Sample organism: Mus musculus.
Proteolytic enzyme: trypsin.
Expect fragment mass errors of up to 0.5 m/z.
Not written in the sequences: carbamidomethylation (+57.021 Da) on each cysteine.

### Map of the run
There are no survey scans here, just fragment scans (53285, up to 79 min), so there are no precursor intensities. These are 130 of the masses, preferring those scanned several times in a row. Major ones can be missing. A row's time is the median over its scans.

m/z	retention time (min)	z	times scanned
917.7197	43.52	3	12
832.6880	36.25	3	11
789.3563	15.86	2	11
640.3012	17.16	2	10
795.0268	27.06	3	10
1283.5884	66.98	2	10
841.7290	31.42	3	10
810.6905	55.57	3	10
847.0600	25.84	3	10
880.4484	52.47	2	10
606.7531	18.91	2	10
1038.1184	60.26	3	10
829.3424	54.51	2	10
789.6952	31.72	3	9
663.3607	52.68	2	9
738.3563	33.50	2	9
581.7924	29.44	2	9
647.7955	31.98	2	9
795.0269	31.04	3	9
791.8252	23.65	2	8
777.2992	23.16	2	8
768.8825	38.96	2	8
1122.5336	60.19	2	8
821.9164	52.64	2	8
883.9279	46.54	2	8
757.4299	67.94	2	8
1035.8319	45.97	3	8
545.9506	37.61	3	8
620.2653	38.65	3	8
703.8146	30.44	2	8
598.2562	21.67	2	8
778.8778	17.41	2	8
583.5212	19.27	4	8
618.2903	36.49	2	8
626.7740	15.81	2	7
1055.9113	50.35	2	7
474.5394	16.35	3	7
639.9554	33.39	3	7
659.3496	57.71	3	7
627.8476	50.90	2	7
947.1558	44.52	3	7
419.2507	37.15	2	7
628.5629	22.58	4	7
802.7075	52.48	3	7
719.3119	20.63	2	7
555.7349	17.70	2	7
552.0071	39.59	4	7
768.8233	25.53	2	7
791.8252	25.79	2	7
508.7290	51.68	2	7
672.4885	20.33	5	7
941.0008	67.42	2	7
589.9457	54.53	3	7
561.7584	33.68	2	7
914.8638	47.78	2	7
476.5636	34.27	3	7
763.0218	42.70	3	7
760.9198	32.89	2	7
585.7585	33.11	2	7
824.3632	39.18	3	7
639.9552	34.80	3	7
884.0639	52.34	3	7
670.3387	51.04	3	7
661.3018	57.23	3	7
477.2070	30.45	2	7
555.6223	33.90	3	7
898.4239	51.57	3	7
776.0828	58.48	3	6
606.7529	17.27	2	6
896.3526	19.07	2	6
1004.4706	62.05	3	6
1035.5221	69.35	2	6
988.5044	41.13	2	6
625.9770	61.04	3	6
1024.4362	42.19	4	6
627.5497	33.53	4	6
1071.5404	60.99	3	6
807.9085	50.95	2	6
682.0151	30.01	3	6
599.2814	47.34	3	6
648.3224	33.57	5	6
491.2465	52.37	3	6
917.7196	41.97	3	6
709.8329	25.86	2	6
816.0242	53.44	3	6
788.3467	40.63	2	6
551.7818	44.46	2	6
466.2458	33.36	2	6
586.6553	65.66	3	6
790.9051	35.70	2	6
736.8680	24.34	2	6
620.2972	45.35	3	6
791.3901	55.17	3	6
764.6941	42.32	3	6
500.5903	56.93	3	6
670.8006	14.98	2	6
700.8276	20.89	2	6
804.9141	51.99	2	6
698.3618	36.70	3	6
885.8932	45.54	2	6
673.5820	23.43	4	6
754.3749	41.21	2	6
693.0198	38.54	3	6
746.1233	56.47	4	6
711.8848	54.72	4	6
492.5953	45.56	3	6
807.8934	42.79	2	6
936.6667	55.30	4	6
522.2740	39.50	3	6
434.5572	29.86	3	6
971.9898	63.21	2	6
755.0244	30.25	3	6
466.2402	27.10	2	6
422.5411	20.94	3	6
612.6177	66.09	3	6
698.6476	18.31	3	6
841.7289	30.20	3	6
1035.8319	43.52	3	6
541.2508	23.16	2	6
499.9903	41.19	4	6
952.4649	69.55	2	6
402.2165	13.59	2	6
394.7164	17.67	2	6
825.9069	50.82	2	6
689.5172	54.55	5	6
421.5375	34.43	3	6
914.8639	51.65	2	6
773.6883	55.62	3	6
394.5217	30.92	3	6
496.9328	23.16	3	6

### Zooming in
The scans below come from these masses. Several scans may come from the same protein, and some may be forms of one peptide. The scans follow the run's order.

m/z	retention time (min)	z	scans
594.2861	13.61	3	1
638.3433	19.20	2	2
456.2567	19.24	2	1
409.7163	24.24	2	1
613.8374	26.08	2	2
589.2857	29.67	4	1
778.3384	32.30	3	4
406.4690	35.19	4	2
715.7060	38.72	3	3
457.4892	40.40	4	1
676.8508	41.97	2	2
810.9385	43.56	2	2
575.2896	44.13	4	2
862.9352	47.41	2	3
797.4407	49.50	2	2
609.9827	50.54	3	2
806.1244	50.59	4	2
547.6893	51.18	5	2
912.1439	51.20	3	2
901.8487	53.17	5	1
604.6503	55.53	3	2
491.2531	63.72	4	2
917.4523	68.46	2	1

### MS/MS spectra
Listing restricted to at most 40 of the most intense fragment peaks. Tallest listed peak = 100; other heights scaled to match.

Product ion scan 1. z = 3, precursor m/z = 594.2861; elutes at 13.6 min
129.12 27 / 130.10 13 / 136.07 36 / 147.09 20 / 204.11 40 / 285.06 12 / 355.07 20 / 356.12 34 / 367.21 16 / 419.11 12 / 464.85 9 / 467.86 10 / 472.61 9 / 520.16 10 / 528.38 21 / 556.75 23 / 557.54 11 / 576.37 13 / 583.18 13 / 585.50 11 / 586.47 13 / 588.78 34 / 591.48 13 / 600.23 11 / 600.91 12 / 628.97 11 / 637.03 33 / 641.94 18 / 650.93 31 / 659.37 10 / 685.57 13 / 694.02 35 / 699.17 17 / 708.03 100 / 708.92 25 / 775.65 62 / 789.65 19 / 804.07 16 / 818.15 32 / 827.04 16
Ion assignments: nothing assigned
Candidate peptides: no peptide assigned

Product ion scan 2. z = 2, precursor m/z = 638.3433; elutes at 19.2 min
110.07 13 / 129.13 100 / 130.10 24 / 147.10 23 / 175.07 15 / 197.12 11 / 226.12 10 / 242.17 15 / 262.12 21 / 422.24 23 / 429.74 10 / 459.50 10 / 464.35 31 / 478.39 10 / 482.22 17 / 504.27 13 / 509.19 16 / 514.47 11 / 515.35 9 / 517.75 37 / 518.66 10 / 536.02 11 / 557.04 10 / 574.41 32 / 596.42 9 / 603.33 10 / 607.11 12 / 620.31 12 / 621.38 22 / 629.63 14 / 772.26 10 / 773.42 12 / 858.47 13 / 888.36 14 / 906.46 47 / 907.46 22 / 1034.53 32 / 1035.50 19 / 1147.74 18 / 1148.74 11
Ion assignments: 147.10 [y1+], 262.12 [y2+], 504.27 [y4+], 906.46 [y8+], 1034.53 [y9+], 517.75 [y9++], 1147.74 [y10+], 574.41 [y10++], 242.17 [b2+], 129.13 [y1-H2O+], 888.36 [y8-H2O+], 629.63 [precursor-H2O++], 907.46 [y8+ iso1], 1035.50 [y9+ iso1], 1148.74 [y10+ iso1]
Candidate peptides:
1. KLKGTEDELDK - 95%
Protein: Tropomyosin alpha-1 chain (Tpm1, P58771) (or a close relative)

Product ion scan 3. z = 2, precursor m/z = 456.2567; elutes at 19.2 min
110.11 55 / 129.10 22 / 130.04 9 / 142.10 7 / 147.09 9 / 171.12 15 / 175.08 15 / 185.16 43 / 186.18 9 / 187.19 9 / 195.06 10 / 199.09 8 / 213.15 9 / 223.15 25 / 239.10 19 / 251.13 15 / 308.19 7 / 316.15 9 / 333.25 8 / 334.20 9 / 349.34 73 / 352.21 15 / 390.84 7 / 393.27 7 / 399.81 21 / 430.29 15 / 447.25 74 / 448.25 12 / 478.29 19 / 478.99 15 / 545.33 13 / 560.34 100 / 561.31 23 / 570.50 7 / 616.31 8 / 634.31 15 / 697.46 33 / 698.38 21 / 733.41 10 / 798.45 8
Ion assignments: 175.08 [y1+], 333.25 [y3+], 560.34 [y5+], 697.46 [y6+], 349.34 [y6++], 798.45 [y7+], 399.81 [y7++], 352.21 [b3+], 316.15 [y3-NH3+], 390.84 [y7-H2O++], 334.20 [b3-H2O+], 187.19 [a2+], 110.11 [Imm-H]
Candidate peptides:
1. LTHINTGR - 99%
Protein: Stromal cell-derived factor 2 (Sdf2, Q9DCT5)

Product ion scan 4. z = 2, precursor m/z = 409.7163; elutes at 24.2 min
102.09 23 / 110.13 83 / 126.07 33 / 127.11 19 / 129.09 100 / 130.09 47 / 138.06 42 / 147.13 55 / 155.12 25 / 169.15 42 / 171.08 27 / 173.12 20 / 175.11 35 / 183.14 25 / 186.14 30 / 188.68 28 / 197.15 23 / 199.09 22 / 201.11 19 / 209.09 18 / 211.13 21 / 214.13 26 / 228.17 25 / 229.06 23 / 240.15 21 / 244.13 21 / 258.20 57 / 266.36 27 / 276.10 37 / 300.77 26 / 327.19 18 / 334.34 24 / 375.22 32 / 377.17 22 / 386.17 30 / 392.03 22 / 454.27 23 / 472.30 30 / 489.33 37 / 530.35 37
Ion assignments: 147.13 [y1+], 276.10 [y2+], 375.22 [y3+], 489.33 [y4+], 129.09 [y1-H2O+], 199.09 [b2-H2O+], 102.09 [a1+]
Candidate peptides:
1. ESLNVEK - 95%
Protein: Biorientation of chromosomes in cell division protein 1-like 1 (Bod1l, E9Q6J5)

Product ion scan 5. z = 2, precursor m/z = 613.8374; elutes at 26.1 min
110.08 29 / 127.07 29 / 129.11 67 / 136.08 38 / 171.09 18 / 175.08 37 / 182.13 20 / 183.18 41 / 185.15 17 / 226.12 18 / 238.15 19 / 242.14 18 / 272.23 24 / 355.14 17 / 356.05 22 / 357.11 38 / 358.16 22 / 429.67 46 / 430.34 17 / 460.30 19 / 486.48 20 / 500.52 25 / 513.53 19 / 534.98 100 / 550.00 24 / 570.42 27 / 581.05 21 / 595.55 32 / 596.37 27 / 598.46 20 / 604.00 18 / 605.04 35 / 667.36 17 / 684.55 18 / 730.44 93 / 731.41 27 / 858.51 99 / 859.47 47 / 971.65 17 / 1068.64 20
Ion assignments: 175.08 [y1+], 513.53 [y4+], 570.42 [y5+], 730.44 [y6+], 858.51 [y7+], 429.67 [y7++], 971.65 [y8+], 486.48 [y8++], 1068.64 [y9+], 534.98 [y9++], 238.15 [b3-H2O+], 605.04 [precursor-H2O++], 731.41 [y6+ iso1], 859.47 [y7+ iso1]
Candidate peptides:
1. GTPIKCGQPIR - 99%
Protein: Stromal cell-derived factor 2 (Sdf2, Q9DCT5)

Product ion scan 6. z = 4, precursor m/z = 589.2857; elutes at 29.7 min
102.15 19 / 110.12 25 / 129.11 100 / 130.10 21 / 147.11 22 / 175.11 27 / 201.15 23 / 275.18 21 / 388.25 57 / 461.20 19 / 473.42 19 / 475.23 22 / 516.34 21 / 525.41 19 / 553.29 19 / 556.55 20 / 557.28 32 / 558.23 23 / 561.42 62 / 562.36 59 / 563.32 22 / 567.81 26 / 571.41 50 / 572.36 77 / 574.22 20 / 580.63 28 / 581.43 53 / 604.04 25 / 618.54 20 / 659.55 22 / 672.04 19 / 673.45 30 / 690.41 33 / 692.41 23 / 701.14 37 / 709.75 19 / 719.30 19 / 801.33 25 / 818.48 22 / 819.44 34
Ion assignments: 147.11 [y1+], 388.25 [y4+], 475.23 [y5+], 562.36 [y6+], 690.41 [y7+], 819.44 [y8+], 719.30 [b13++], 129.11 [y1-H2O+], 801.33 [y8-H2O+], 659.55 [b12-H2O++], 563.32 [y6+ iso1]
Candidate peptides:
1. SKEDSKTETDITTVEQSSPSGK - 90%
Protein: Biorientation of chromosomes in cell division protein 1-like 1 (Bod1l, E9Q6J5)

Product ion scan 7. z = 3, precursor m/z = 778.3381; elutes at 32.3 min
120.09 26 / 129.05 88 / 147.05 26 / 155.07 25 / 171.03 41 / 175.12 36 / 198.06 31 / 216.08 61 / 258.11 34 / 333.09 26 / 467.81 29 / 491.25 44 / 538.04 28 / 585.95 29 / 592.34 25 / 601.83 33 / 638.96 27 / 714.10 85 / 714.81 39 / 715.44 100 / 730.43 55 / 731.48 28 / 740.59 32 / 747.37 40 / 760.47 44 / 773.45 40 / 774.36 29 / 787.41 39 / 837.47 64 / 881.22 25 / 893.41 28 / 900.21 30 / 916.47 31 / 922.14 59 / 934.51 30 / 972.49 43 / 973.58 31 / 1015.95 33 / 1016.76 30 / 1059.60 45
Ion assignments: 147.05 [y1+], 333.09 [y3+], 881.22 [y9+], 714.81 [y13++], 893.41 [y16++], 972.49 [y18++], 1015.95 [y19++], 1059.60 [y20++], 216.08 [b2+], 129.05 [y1-H2O+], 198.06 [b2-H2O+], 491.25 [y5+ or b5+], 922.14 [y17++ or b17++], 120.09 [Imm-F]
Candidate peptides:
1. TNSSTGLEDRDEFSSSEGTGEK - 90%
Protein: Biorientation of chromosomes in cell division protein 1-like 1 (Bod1l, E9Q6J5)

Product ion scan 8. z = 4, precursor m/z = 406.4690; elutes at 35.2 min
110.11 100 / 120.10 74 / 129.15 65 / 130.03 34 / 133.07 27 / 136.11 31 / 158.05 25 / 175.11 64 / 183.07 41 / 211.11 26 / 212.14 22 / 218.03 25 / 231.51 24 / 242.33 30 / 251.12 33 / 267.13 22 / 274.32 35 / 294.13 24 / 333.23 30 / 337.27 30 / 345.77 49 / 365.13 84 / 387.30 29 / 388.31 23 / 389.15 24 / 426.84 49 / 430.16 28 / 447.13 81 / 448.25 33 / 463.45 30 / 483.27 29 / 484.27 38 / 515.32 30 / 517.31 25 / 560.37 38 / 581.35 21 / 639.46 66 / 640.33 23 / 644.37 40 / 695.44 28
Compared with scan 3, this peptide measures about 711.35 Da heavier. Shared peaks include that scan's y1+, y3+ and y5+.
Ion assignments: 175.11 [y1+], 333.23 [y3+], 447.13 [y4+], 560.37 [y5+], 267.13 [y7+++], 639.46 [y11++], 426.84 [y11+++], 218.03 [b2+], 158.05 [y1-NH3+], 430.16 [y4-NH3+], 133.07 [a1+], 110.11 [Imm-H], 448.25 [y4+ iso1]
Candidate peptides:
1. CGQPIRLTHINTGR - 99%
Protein: Stromal cell-derived factor 2 (Sdf2, Q9DCT5)

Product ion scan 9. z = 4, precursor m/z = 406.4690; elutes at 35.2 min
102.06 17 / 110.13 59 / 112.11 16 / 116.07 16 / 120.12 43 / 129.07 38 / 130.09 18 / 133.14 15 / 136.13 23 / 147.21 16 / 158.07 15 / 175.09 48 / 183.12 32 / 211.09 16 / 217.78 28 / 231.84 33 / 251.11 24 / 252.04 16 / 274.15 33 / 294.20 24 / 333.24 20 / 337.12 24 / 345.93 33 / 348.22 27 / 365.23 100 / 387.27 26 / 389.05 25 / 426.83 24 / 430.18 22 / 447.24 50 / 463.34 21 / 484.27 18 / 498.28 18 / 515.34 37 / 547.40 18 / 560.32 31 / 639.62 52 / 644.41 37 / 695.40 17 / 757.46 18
Same precursor as scan 8 and at about the same time. Shared peaks include that scan's b2+, y1+, y3+, y4+, y5+, y11++ and y11+++.
Ion assignments: 175.09 [y1+], 231.84 [y2+], 333.24 [y3+], 447.24 [y4+], 560.32 [y5+], 639.62 [y11++], 426.83 [y11+++], 217.78 [b2+], 345.93 [b3+], 430.18 [y4-NH3+], 110.13 [Imm-H]
Candidate peptides:
1. CGQPIRLTHINTGR - 99%
Protein: Stromal cell-derived factor 2 (Sdf2, Q9DCT5)

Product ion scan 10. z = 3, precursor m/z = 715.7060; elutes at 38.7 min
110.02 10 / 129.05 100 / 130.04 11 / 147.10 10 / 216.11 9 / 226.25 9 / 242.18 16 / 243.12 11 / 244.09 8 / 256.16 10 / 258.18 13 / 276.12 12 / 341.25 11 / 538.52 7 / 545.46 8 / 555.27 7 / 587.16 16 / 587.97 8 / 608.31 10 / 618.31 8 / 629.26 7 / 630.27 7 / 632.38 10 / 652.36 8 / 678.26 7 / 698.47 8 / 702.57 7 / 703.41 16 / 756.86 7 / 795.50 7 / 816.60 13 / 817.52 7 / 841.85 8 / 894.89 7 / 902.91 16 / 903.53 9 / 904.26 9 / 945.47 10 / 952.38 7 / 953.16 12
Ion assignments: 147.10 [y1+], 276.12 [y2+], 632.38 [y5+], 703.41 [y6+], 816.60 [y7+], 945.47 [y8+], 702.57 [y12++], 795.50 [y14++], 902.91 [y16++], 952.38 [y17++], 678.26 [y18+++], 242.18 [b2+], 341.25 [b3+], 129.05 [y1-H2O+], 258.18 [y2-H2O+], 817.52 [y7+ iso1]
Candidate peptides:
1. LKVSQADESNKEIANLEEK - 99%
Protein: Biorientation of chromosomes in cell division protein 1-like 1 (Bod1l, E9Q6J5)

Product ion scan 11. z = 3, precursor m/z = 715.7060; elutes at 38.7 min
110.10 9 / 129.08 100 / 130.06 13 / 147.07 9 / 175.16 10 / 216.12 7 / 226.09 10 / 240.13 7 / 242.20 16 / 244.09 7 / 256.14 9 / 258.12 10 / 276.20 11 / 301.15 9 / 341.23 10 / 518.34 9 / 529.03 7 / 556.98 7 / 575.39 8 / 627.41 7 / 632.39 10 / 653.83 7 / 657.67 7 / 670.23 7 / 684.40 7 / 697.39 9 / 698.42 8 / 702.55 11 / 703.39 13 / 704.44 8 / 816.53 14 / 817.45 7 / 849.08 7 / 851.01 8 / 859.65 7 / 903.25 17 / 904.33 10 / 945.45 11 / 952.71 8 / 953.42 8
Same precursor as scan 10 and at about the same time. Shared peaks include scan 10's y2+, y5+, y6+, y7+, y8+, y12++, y16++ and y17++.
Ion assignments: 147.07 [y1+], 276.20 [y2+], 518.34 [y4+], 632.39 [y5+], 703.39 [y6+], 816.53 [y7+], 945.45 [y8+], 702.55 [y12++], 859.65 [y15++], 903.25 [y16++], 952.71 [y17++], 242.20 [b2+], 341.23 [b3+], 627.41 [b6+], 129.08 [y1-H2O+], 258.12 [y2-H2O+], 817.45 [y7+ iso1]
Candidate peptides:
1. LKVSQADESNKEIANLEEK - 99%
Protein: Biorientation of chromosomes in cell division protein 1-like 1 (Bod1l, E9Q6J5)

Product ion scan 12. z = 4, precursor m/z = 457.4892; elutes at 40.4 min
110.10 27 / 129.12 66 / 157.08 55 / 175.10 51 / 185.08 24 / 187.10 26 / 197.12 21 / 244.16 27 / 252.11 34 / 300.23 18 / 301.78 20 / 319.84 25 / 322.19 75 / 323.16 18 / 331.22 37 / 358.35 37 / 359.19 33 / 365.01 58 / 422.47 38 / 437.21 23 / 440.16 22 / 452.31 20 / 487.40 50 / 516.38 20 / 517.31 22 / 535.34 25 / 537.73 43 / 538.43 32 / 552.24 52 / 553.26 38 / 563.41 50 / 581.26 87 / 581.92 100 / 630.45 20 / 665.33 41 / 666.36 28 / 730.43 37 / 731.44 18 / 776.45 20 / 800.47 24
Ion assignments: 175.10 [y1+], 331.22 [y3+], 301.78 [y5++], 358.35 [y6++], 487.40 [y8++], 537.73 [y9++], 581.26 [y10++], 252.11 [b3+], 452.31 [b5+], 157.08 [y1-H2O+], 535.34 [b6-H2O+], 110.10 [Imm-H]
Candidate peptides:
1. GGHLSTLSTEEIRDGVR - 99%
Protein: Biorientation of chromosomes in cell division protein 1-like 1 (Bod1l, E9Q6J5)

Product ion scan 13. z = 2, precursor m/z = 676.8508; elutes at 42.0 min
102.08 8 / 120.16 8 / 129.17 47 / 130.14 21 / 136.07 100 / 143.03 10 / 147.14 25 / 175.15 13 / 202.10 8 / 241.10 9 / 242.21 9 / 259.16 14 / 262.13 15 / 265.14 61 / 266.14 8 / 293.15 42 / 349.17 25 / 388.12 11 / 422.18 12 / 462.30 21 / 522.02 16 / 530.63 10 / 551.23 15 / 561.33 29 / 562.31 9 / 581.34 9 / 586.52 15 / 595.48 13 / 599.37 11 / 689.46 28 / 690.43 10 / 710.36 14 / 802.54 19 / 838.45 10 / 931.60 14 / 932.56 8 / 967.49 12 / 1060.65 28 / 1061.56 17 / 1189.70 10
Ion assignments: 147.14 [y1+], 262.13 [y2+], 349.17 [y3+], 462.30 [y4+], 561.33 [y5+], 689.46 [y6+], 802.54 [y7+], 931.60 [y8+], 1060.65 [y9+], 1189.70 [y10+], 595.48 [y10++], 293.15 [b2+], 422.18 [b3+], 551.23 [b4+], 129.17 [y1-H2O+], 522.02 [y9-H2O++], 586.52 [y10-H2O++], 265.14 [a2+], 562.31 [y5+ iso1], 690.43 [y6+ iso1], 932.56 [y8+ iso1], 1061.56 [y9+ iso1]
Candidate peptides:
1. YEEEIKVLSDK - 99%
Protein: Tropomyosin alpha-1 chain (Tpm1, P58771)

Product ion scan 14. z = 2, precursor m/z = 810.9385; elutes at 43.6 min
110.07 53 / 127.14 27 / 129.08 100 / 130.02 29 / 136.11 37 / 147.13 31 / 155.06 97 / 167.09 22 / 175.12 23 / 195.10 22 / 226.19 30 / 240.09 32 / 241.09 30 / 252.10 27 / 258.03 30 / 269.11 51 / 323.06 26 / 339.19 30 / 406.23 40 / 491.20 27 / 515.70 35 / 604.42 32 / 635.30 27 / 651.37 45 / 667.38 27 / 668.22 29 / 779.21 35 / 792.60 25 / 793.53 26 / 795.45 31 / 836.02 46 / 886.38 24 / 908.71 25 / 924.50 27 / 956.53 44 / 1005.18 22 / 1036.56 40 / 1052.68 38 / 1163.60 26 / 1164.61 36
Ion assignments: 147.13 [y1+], 604.42 [y6+], 1163.60 [y11+], 258.03 [b2+], 129.08 [y1-H2O+], 240.09 [b2-H2O+], 886.38 [b8-H2O+]
Candidate peptides:
1. KETVEDTTISTGLVK - 90%
Protein: Biorientation of chromosomes in cell division protein 1-like 1 (Bod1l, E9Q6J5)

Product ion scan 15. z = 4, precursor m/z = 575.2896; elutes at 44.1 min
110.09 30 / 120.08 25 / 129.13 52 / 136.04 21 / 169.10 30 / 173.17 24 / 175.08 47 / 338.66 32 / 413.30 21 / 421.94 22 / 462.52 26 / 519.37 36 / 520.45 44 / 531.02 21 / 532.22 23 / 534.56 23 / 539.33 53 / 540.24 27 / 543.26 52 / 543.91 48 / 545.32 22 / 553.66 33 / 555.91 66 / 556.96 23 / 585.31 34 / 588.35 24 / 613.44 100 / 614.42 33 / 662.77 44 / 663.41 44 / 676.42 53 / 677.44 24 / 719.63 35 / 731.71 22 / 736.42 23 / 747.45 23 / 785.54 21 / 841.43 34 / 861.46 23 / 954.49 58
Ion assignments: 175.08 [y1+], 539.33 [y4+], 676.42 [y5+], 520.45 [y8++], 613.44 [y10++], 662.77 [y11++], 719.63 [y12++], 954.49 [y17++], 519.37 [b4+], 861.46 [b8+], 555.91 [y9++ or y15-H2O+++], 110.09 [Imm-H], 120.08 [Imm-F], 677.44 [y5+ iso1]
Candidate peptides:
1. SFRQPGTSLVDADTFHHQVR - 99%
Protein: Emerin (Emd, O08579)

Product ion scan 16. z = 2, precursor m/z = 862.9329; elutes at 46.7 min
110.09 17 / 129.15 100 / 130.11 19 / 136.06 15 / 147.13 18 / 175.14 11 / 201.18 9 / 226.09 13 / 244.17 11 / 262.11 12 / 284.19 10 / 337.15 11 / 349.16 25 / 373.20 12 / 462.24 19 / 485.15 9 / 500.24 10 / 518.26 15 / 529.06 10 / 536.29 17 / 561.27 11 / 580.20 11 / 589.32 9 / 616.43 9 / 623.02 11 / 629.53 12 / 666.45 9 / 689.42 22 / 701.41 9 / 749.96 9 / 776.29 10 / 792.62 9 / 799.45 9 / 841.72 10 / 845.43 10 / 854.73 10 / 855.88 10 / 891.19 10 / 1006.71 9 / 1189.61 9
Relative to scan 13, the neutral mass is about 372.16 Da heavier. Recurring here: that scan's y1+, y2+, y3+, y4+, y5+, y6+ and y10+.
Ion assignments: 147.13 [y1+], 262.11 [y2+], 349.16 [y3+], 462.24 [y4+], 561.27 [y5+], 689.42 [y6+], 1189.61 [y10+], 373.20 [b3+], 536.29 [b4+], 129.15 [y1-H2O+], 244.17 [y2-H2O+], 518.26 [b4-H2O+], 776.29 [b6-H2O+], 136.06 [Imm-Y]
Candidate peptides:
1. EDKYEEEIKVLSDK - 99%
Protein: Tropomyosin alpha-1 chain (Tpm1, P58771)

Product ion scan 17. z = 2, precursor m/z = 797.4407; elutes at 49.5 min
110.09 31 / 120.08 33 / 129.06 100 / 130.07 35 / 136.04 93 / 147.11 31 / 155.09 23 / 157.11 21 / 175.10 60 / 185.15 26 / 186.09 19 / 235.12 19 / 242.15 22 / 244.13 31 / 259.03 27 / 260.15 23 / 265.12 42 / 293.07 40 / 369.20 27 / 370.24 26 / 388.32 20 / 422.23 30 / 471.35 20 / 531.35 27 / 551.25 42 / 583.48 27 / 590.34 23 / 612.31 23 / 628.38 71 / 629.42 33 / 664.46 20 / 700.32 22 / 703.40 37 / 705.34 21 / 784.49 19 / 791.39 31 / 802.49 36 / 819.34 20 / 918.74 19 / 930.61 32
Relative to scan 13, this peptide measures about 241.18 Da heavier. Recurring here: that scan's b2+, b3+, b4+ and y1+. Shifted by that mass: that scan's y3+ to 590.34 (y5+ here), y4+ to 703.40 (y6+ here), y5+ to 802.49 (y7+ here), y6+ to 930.61 (y8+ here).
Ion assignments: 147.11 [y1+], 260.15 [y2+], 388.32 [y3+], 590.34 [y5+], 703.40 [y6+], 802.49 [y7+], 930.61 [y8+], 293.07 [b2+], 422.23 [b3+], 551.25 [b4+], 664.46 [b5+], 129.06 [y1-H2O+], 242.15 [y2-H2O+], 784.49 [y7-H2O+], 265.12 [a2+]
Candidate peptides:
1. YEEEIKVLSDKLK - 99%
Protein: Tropomyosin alpha-1 chain (Tpm1, P58771)

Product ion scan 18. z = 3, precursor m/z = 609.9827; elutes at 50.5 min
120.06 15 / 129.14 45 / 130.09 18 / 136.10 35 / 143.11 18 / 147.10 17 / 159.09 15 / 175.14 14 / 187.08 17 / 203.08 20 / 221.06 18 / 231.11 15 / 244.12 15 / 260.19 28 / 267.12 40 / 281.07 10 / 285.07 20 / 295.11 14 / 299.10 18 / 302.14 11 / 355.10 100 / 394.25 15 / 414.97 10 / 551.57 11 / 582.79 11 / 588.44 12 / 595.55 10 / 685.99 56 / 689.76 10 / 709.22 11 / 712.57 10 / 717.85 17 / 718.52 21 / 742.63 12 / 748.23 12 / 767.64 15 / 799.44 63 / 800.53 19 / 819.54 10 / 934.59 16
Ion assignments: 147.10 [y1+], 260.19 [y2+], 718.52 [y6+], 819.54 [y7+], 934.59 [y8+], 689.76 [y12++], 717.85 [y13++], 767.64 [y14++], 295.11 [b2+], 394.25 [b3+], 129.14 [y1-H2O+], 595.55 [y10-H2O++], 267.12 [a2+], 159.09 [Imm-W]
Candidate peptides:
1. M(ox)FVGGLSWDTSKKDLK - 99%
Protein: Heterogeneous nuclear ribonucleoprotein A/B (Hnrnpab, Q99020)

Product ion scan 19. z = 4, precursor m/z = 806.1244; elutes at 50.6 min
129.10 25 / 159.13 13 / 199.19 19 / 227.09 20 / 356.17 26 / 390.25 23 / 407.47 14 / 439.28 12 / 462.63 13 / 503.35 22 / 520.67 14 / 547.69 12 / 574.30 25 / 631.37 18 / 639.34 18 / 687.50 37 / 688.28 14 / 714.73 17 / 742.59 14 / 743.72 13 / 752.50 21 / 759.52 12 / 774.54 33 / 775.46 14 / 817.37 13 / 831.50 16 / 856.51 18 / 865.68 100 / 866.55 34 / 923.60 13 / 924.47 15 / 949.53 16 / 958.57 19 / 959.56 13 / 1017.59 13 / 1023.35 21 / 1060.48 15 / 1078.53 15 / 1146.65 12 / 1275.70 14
Ion assignments: 390.25 [y3+], 503.35 [y4+], 631.37 [y5+], 759.52 [y6+], 1017.59 [y8+], 1146.65 [y9+], 1275.70 [y10+], 752.50 [y12++], 865.68 [y14++], 958.57 [y16++], 639.34 [y16+++], 1023.35 [y17++], 574.30 [b6+], 687.50 [b7+], 774.54 [b8+], 831.50 [b9+], 1078.53 [b11+], 924.47 [b18++], 856.51 [y14-H2O++], 949.53 [y16-H2O++], 356.17 [b4-H2O+], 1060.48 [b11-H2O+], 775.46 [b8+ iso1]
Candidate peptides:
1. KGSTEALSGCSVEADPEEVEEEEKQISQR - 99%
Protein: Biorientation of chromosomes in cell division protein 1-like 1 (Bod1l, E9Q6J5)

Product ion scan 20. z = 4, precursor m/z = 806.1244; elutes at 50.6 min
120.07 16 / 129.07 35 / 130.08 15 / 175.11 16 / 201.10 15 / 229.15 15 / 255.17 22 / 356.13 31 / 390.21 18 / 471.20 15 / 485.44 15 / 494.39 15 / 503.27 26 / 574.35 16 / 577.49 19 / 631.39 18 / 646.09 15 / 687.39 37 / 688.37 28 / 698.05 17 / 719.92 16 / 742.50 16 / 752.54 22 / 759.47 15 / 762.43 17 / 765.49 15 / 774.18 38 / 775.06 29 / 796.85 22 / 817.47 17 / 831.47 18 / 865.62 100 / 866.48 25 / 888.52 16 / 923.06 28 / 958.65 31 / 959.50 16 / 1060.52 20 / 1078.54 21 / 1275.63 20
The same precursor as scan 19 and at about the same time. The peaks in common include scan 19's b11+, y3+, y5+, y6+, y10+, y12++, y14++ and y16++.
Ion assignments: 175.11 [y1+], 390.21 [y3+], 631.39 [y5+], 759.47 [y6+], 888.52 [y7+], 1275.63 [y10+], 752.54 [y12++], 865.62 [y14++], 577.49 [y14+++], 923.06 [y15++], 958.65 [y16++], 574.35 [b6+], 687.39 [b7+], 831.47 [b9+], 1078.54 [b11+], 742.50 [y6-NH3+], 255.17 [b3-H2O+], 356.13 [b4-H2O+], 1060.52 [b11-H2O+], 503.27 [y4+ or b5+]
Candidate peptides:
1. KGSTEALSGCSVEADPEEVEEEEKQISQR - 99%
Protein: Biorientation of chromosomes in cell division protein 1-like 1 (Bod1l, E9Q6J5)

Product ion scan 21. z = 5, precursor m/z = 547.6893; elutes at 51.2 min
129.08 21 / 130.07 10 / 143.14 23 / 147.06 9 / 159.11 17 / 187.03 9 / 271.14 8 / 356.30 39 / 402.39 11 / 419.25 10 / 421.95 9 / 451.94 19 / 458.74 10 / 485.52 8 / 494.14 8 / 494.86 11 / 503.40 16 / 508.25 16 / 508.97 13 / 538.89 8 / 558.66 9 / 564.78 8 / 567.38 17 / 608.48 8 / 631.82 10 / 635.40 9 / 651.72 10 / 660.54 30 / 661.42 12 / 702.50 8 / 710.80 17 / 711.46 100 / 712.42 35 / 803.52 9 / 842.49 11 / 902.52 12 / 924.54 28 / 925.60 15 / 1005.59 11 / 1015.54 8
Ion assignments: 147.06 [y1+], 419.25 [y4+], 842.49 [y8+], 421.95 [y8++], 1005.59 [y9+], 503.40 [y9++], 567.38 [y10++], 660.54 [y12++], 803.52 [b7+], 402.39 [b7++], 902.52 [b8+], 451.94 [b8++], 1015.54 [b9+], 508.25 [b9++], 564.78 [b10++], 608.48 [b11++], 631.82 [y11++ or b17+++]
Candidate peptides:
1. FKHSSTDVLLSVTGEQYGRPISGQK - 99%
Protein: Stromal cell-derived factor 2 (Sdf2, Q9DCT5)

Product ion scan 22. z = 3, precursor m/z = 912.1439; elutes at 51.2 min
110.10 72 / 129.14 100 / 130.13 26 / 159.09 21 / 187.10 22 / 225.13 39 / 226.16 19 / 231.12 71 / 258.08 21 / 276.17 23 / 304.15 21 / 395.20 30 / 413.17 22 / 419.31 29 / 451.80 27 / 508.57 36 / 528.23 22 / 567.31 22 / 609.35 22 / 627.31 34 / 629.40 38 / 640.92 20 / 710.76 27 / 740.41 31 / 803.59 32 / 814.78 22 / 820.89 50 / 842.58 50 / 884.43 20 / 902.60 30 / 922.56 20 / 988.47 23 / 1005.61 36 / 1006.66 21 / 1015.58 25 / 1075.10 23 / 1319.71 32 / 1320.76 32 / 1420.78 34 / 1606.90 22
Same neutral mass as scan 21, in a different charge state and at about the same time. Recurring here: scan 21's b8+, b8++, b9+, b9++, y4+, y8+, y9+ and y10++.
Ion assignments: 419.31 [y4+], 629.40 [y6+], 842.58 [y8+], 1005.61 [y9+], 567.31 [y10++], 1319.71 [y12+], 1420.78 [y13+], 1606.90 [y15+], 276.17 [b2+], 413.17 [b3+], 902.60 [b8+], 451.80 [b8++], 1015.58 [b9+], 508.57 [b9++], 129.14 [y1-H2O+], 395.20 [b3-H2O+], 884.43 [b8-H2O+], 710.76 [y13++ or y20-H2O+++], 803.59 [b7+ or y15++], 820.89 [b23+++ or y23+++], 110.10 [Imm-H], 1006.66 [y9+ iso1], 1320.76 [y12+ iso1]
Candidate peptides:
1. FKHSSTDVLLSVTGEQYGRPISGQK - 99%
Protein: Stromal cell-derived factor 2 (Sdf2, Q9DCT5)

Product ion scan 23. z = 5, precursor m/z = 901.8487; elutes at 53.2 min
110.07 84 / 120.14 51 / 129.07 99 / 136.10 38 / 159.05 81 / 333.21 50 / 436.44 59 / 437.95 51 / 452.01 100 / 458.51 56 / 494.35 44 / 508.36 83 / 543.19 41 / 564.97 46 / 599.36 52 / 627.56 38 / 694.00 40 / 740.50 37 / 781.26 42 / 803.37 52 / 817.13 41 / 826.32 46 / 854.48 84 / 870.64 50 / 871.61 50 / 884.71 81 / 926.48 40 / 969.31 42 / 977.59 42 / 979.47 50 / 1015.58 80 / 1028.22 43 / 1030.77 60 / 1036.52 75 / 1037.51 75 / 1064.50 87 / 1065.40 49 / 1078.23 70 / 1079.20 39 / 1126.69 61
Ion assignments: 333.21 [y2+], 1036.52 [y8+], 871.61 [y23+++], 1030.77 [y27+++], 1064.50 [y28+++], 803.37 [b7+], 452.01 [b8++], 1015.58 [b9+], 508.36 [b9++], 564.97 [b10++], 1028.22 [b28+++], 129.07 [y1-H2O+], 110.07 [Imm-H], 120.14 [Imm-F], 136.10 [Imm-Y], 159.05 [Imm-W]
Candidate peptides:
1. FKHSSTDVLLSVTGEQYGRPISGQKEVHGMAQPSQNNYWK as its M+1 isotope - 85%
Protein: Stromal cell-derived factor 2 (Sdf2, Q9DCT5)

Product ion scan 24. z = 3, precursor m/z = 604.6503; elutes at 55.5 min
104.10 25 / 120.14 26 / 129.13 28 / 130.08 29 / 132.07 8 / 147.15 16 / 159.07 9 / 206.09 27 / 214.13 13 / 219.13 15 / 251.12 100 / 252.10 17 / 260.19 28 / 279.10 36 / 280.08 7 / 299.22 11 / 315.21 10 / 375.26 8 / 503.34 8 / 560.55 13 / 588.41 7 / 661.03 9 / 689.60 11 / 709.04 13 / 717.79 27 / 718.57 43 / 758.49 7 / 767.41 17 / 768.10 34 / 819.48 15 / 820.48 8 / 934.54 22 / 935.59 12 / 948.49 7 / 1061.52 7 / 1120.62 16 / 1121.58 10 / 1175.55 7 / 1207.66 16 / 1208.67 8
Relative to scan 18, this peptide measures about 16.00 Da lighter. The peaks in common include scan 18's y1+, y2+, y6+, y7+, y8+, y12++, y13++ and y14++. Moved by the same mass: that scan's b2+ to 279.10.
Ion assignments: 147.15 [y1+], 260.19 [y2+], 375.26 [y3+], 503.34 [y4+], 718.57 [y6+], 819.48 [y7+], 934.54 [y8+], 1120.62 [y9+], 1207.66 [y10+], 661.03 [y11++], 689.60 [y12++], 717.79 [y13++], 767.41 [y14++], 279.10 [b2+], 129.13 [y1-H2O+], 130.08 [y1-NH3+], 709.04 [y13-H2O++], 758.49 [y14-H2O++], 251.12 [a2+], 104.10 [Imm-M], 120.14 [Imm-F], 159.07 [Imm-W], 820.48 [y7+ iso1], 935.59 [y8+ iso1], 1121.58 [y9+ iso1], 1208.67 [y10+ iso1]
Candidate peptides:
1. MFVGGLSWDTSKKDLK - 99%
Protein: Heterogeneous nuclear ribonucleoprotein A/B (Hnrnpab, Q99020)

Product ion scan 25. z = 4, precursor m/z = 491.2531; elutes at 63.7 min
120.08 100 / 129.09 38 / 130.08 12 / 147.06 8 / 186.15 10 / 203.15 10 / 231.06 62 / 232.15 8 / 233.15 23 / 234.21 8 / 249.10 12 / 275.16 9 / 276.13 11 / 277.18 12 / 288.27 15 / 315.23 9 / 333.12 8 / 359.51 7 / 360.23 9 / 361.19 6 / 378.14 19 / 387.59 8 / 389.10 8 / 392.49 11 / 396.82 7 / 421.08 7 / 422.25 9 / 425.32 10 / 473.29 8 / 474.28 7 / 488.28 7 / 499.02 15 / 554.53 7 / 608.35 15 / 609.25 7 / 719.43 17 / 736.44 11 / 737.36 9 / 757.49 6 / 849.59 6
Ion assignments: 147.06 [y1+], 275.16 [y2+], 422.25 [y3+], 608.35 [y4+], 736.44 [y5+], 849.59 [y6+], 499.02 [y7++], 186.15 [b2+], 231.06 [b4++], 129.09 [y1-H2O+], 719.43 [y5-NH3+], 554.53 [y8-H2O++], 315.23 [b3-H2O+], 333.12 [b3+ or y7+++], 425.32 [y6++ or y9+++], 120.08 [Imm-F], 609.25 [y4+ iso1]
Candidate peptides:
1. GKFQDNFEFIQWFKK - 99%
Protein: Microtubule-associated protein RP/EB family member 3 (Mapre3, Q6PER3)

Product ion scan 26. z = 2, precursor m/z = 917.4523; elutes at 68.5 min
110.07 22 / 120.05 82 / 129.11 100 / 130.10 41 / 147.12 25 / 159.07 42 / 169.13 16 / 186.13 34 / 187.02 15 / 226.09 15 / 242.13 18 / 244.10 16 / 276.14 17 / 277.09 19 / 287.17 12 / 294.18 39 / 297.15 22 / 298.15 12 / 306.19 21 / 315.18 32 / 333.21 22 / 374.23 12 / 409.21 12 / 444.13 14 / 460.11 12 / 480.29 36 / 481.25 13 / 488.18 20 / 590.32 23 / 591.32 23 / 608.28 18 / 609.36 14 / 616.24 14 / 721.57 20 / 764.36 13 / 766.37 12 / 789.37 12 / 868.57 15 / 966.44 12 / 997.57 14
Relative to scan 25, the neutral mass is about 128.09 Da lighter. Shared peaks include that scan's b2+ and y1+. Shifted by that mass: that scan's y3+ to 294.18 (y2+ here), y4+ to 480.29 (y3+ here), y5+ to 608.28 (y4+ here).
Ion assignments: 147.12 [y1+], 294.18 [y2+], 480.29 [y3+], 608.28 [y4+], 868.57 [y6+], 997.57 [y7+], 186.13 [b2+], 333.21 [b3+], 966.44 [b8+], 129.11 [y1-H2O+], 276.14 [y2-H2O+], 277.09 [y2-NH3+], 590.32 [y4-H2O+], 169.13 [b2-NH3+], 315.18 [b3-H2O+], 120.05 [Imm-F], 159.07 [Imm-W], 481.25 [y3+ iso1]
Candidate peptides:
1. GKFQDNFEFIQWFK - 99%
Protein: Microtubule-associated protein RP/EB family member 3 (Mapre3, Q6PER3)

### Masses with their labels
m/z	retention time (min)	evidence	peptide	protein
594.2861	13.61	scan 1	unknown	-
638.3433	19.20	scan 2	KLKGTEDELDK	Tpm1 (or a close relative)
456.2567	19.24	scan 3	LTHINTGR	Sdf2
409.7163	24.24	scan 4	ESLNVEK	Bod1l
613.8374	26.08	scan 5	GTPIKCGQPIR	Sdf2
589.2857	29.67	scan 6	SKEDSKTETDITTVEQSSPSGK	Bod1l
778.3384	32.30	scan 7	TNSSTGLEDRDEFSSSEGTGEK	Bod1l
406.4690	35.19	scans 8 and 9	CGQPIRLTHINTGR	Sdf2
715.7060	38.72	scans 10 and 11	LKVSQADESNKEIANLEEK	Bod1l
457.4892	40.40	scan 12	GGHLSTLSTEEIRDGVR	Bod1l
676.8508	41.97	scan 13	YEEEIKVLSDK	Tpm1
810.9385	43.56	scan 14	KETVEDTTISTGLVK	Bod1l
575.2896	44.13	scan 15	SFRQPGTSLVDADTFHHQVR	Emd
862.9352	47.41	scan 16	EDKYEEEIKVLSDK	Tpm1
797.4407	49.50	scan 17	YEEEIKVLSDKLK	Tpm1
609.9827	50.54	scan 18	M(ox)FVGGLSWDTSKKDLK	Hnrnpab
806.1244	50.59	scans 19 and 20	KGSTEALSGCSVEADPEEVEEEEKQISQR	Bod1l
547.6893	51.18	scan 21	FKHSSTDVLLSVTGEQYGRPISGQK	Sdf2
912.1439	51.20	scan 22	FKHSSTDVLLSVTGEQYGRPISGQK	Sdf2
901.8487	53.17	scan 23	FKHSSTDVLLSVTGEQYGRPISGQKEVHGMAQPSQNNYWK as its M+1 isotope	Sdf2
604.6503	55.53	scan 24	MFVGGLSWDTSKKDLK	Hnrnpab
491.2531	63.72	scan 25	GKFQDNFEFIQWFKK	Mapre3
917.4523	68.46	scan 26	GKFQDNFEFIQWFK	Mapre3

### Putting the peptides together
- Scans 2, 13, 16 and 17: 4 peptides of Tropomyosin alpha-1 chain (Tpm1, P58771). These scans cover residues 49-59 and 218-233 of its 284 residues. 1 of the peptides could also come from a close relative.
- Scans 3, 5, 8, 9, 21, 22 and 23: 5 peptides of Stromal cell-derived factor 2 (Sdf2, Q9DCT5). These scans cover residues 83-101 and 150-189 of its 211 residues.
- Scans 4, 6, 7, 10, 11, 12, 14, 19 and 20: 7 peptides of Biorientation of chromosomes in cell division protein 1-like 1 (Bod1l, E9Q6J5). These scans cover residues 1967-1981, 2057-2073, 2649-2655, 2679-2707, 2764-2785 and 2824-2864 of its 3032 residues.
- Scans 25 and 26: 2 peptides of Microtubule-associated protein RP/EB family member 3 (Mapre3, Q6PER3). These scans cover residues 99-113 of its 281 residues.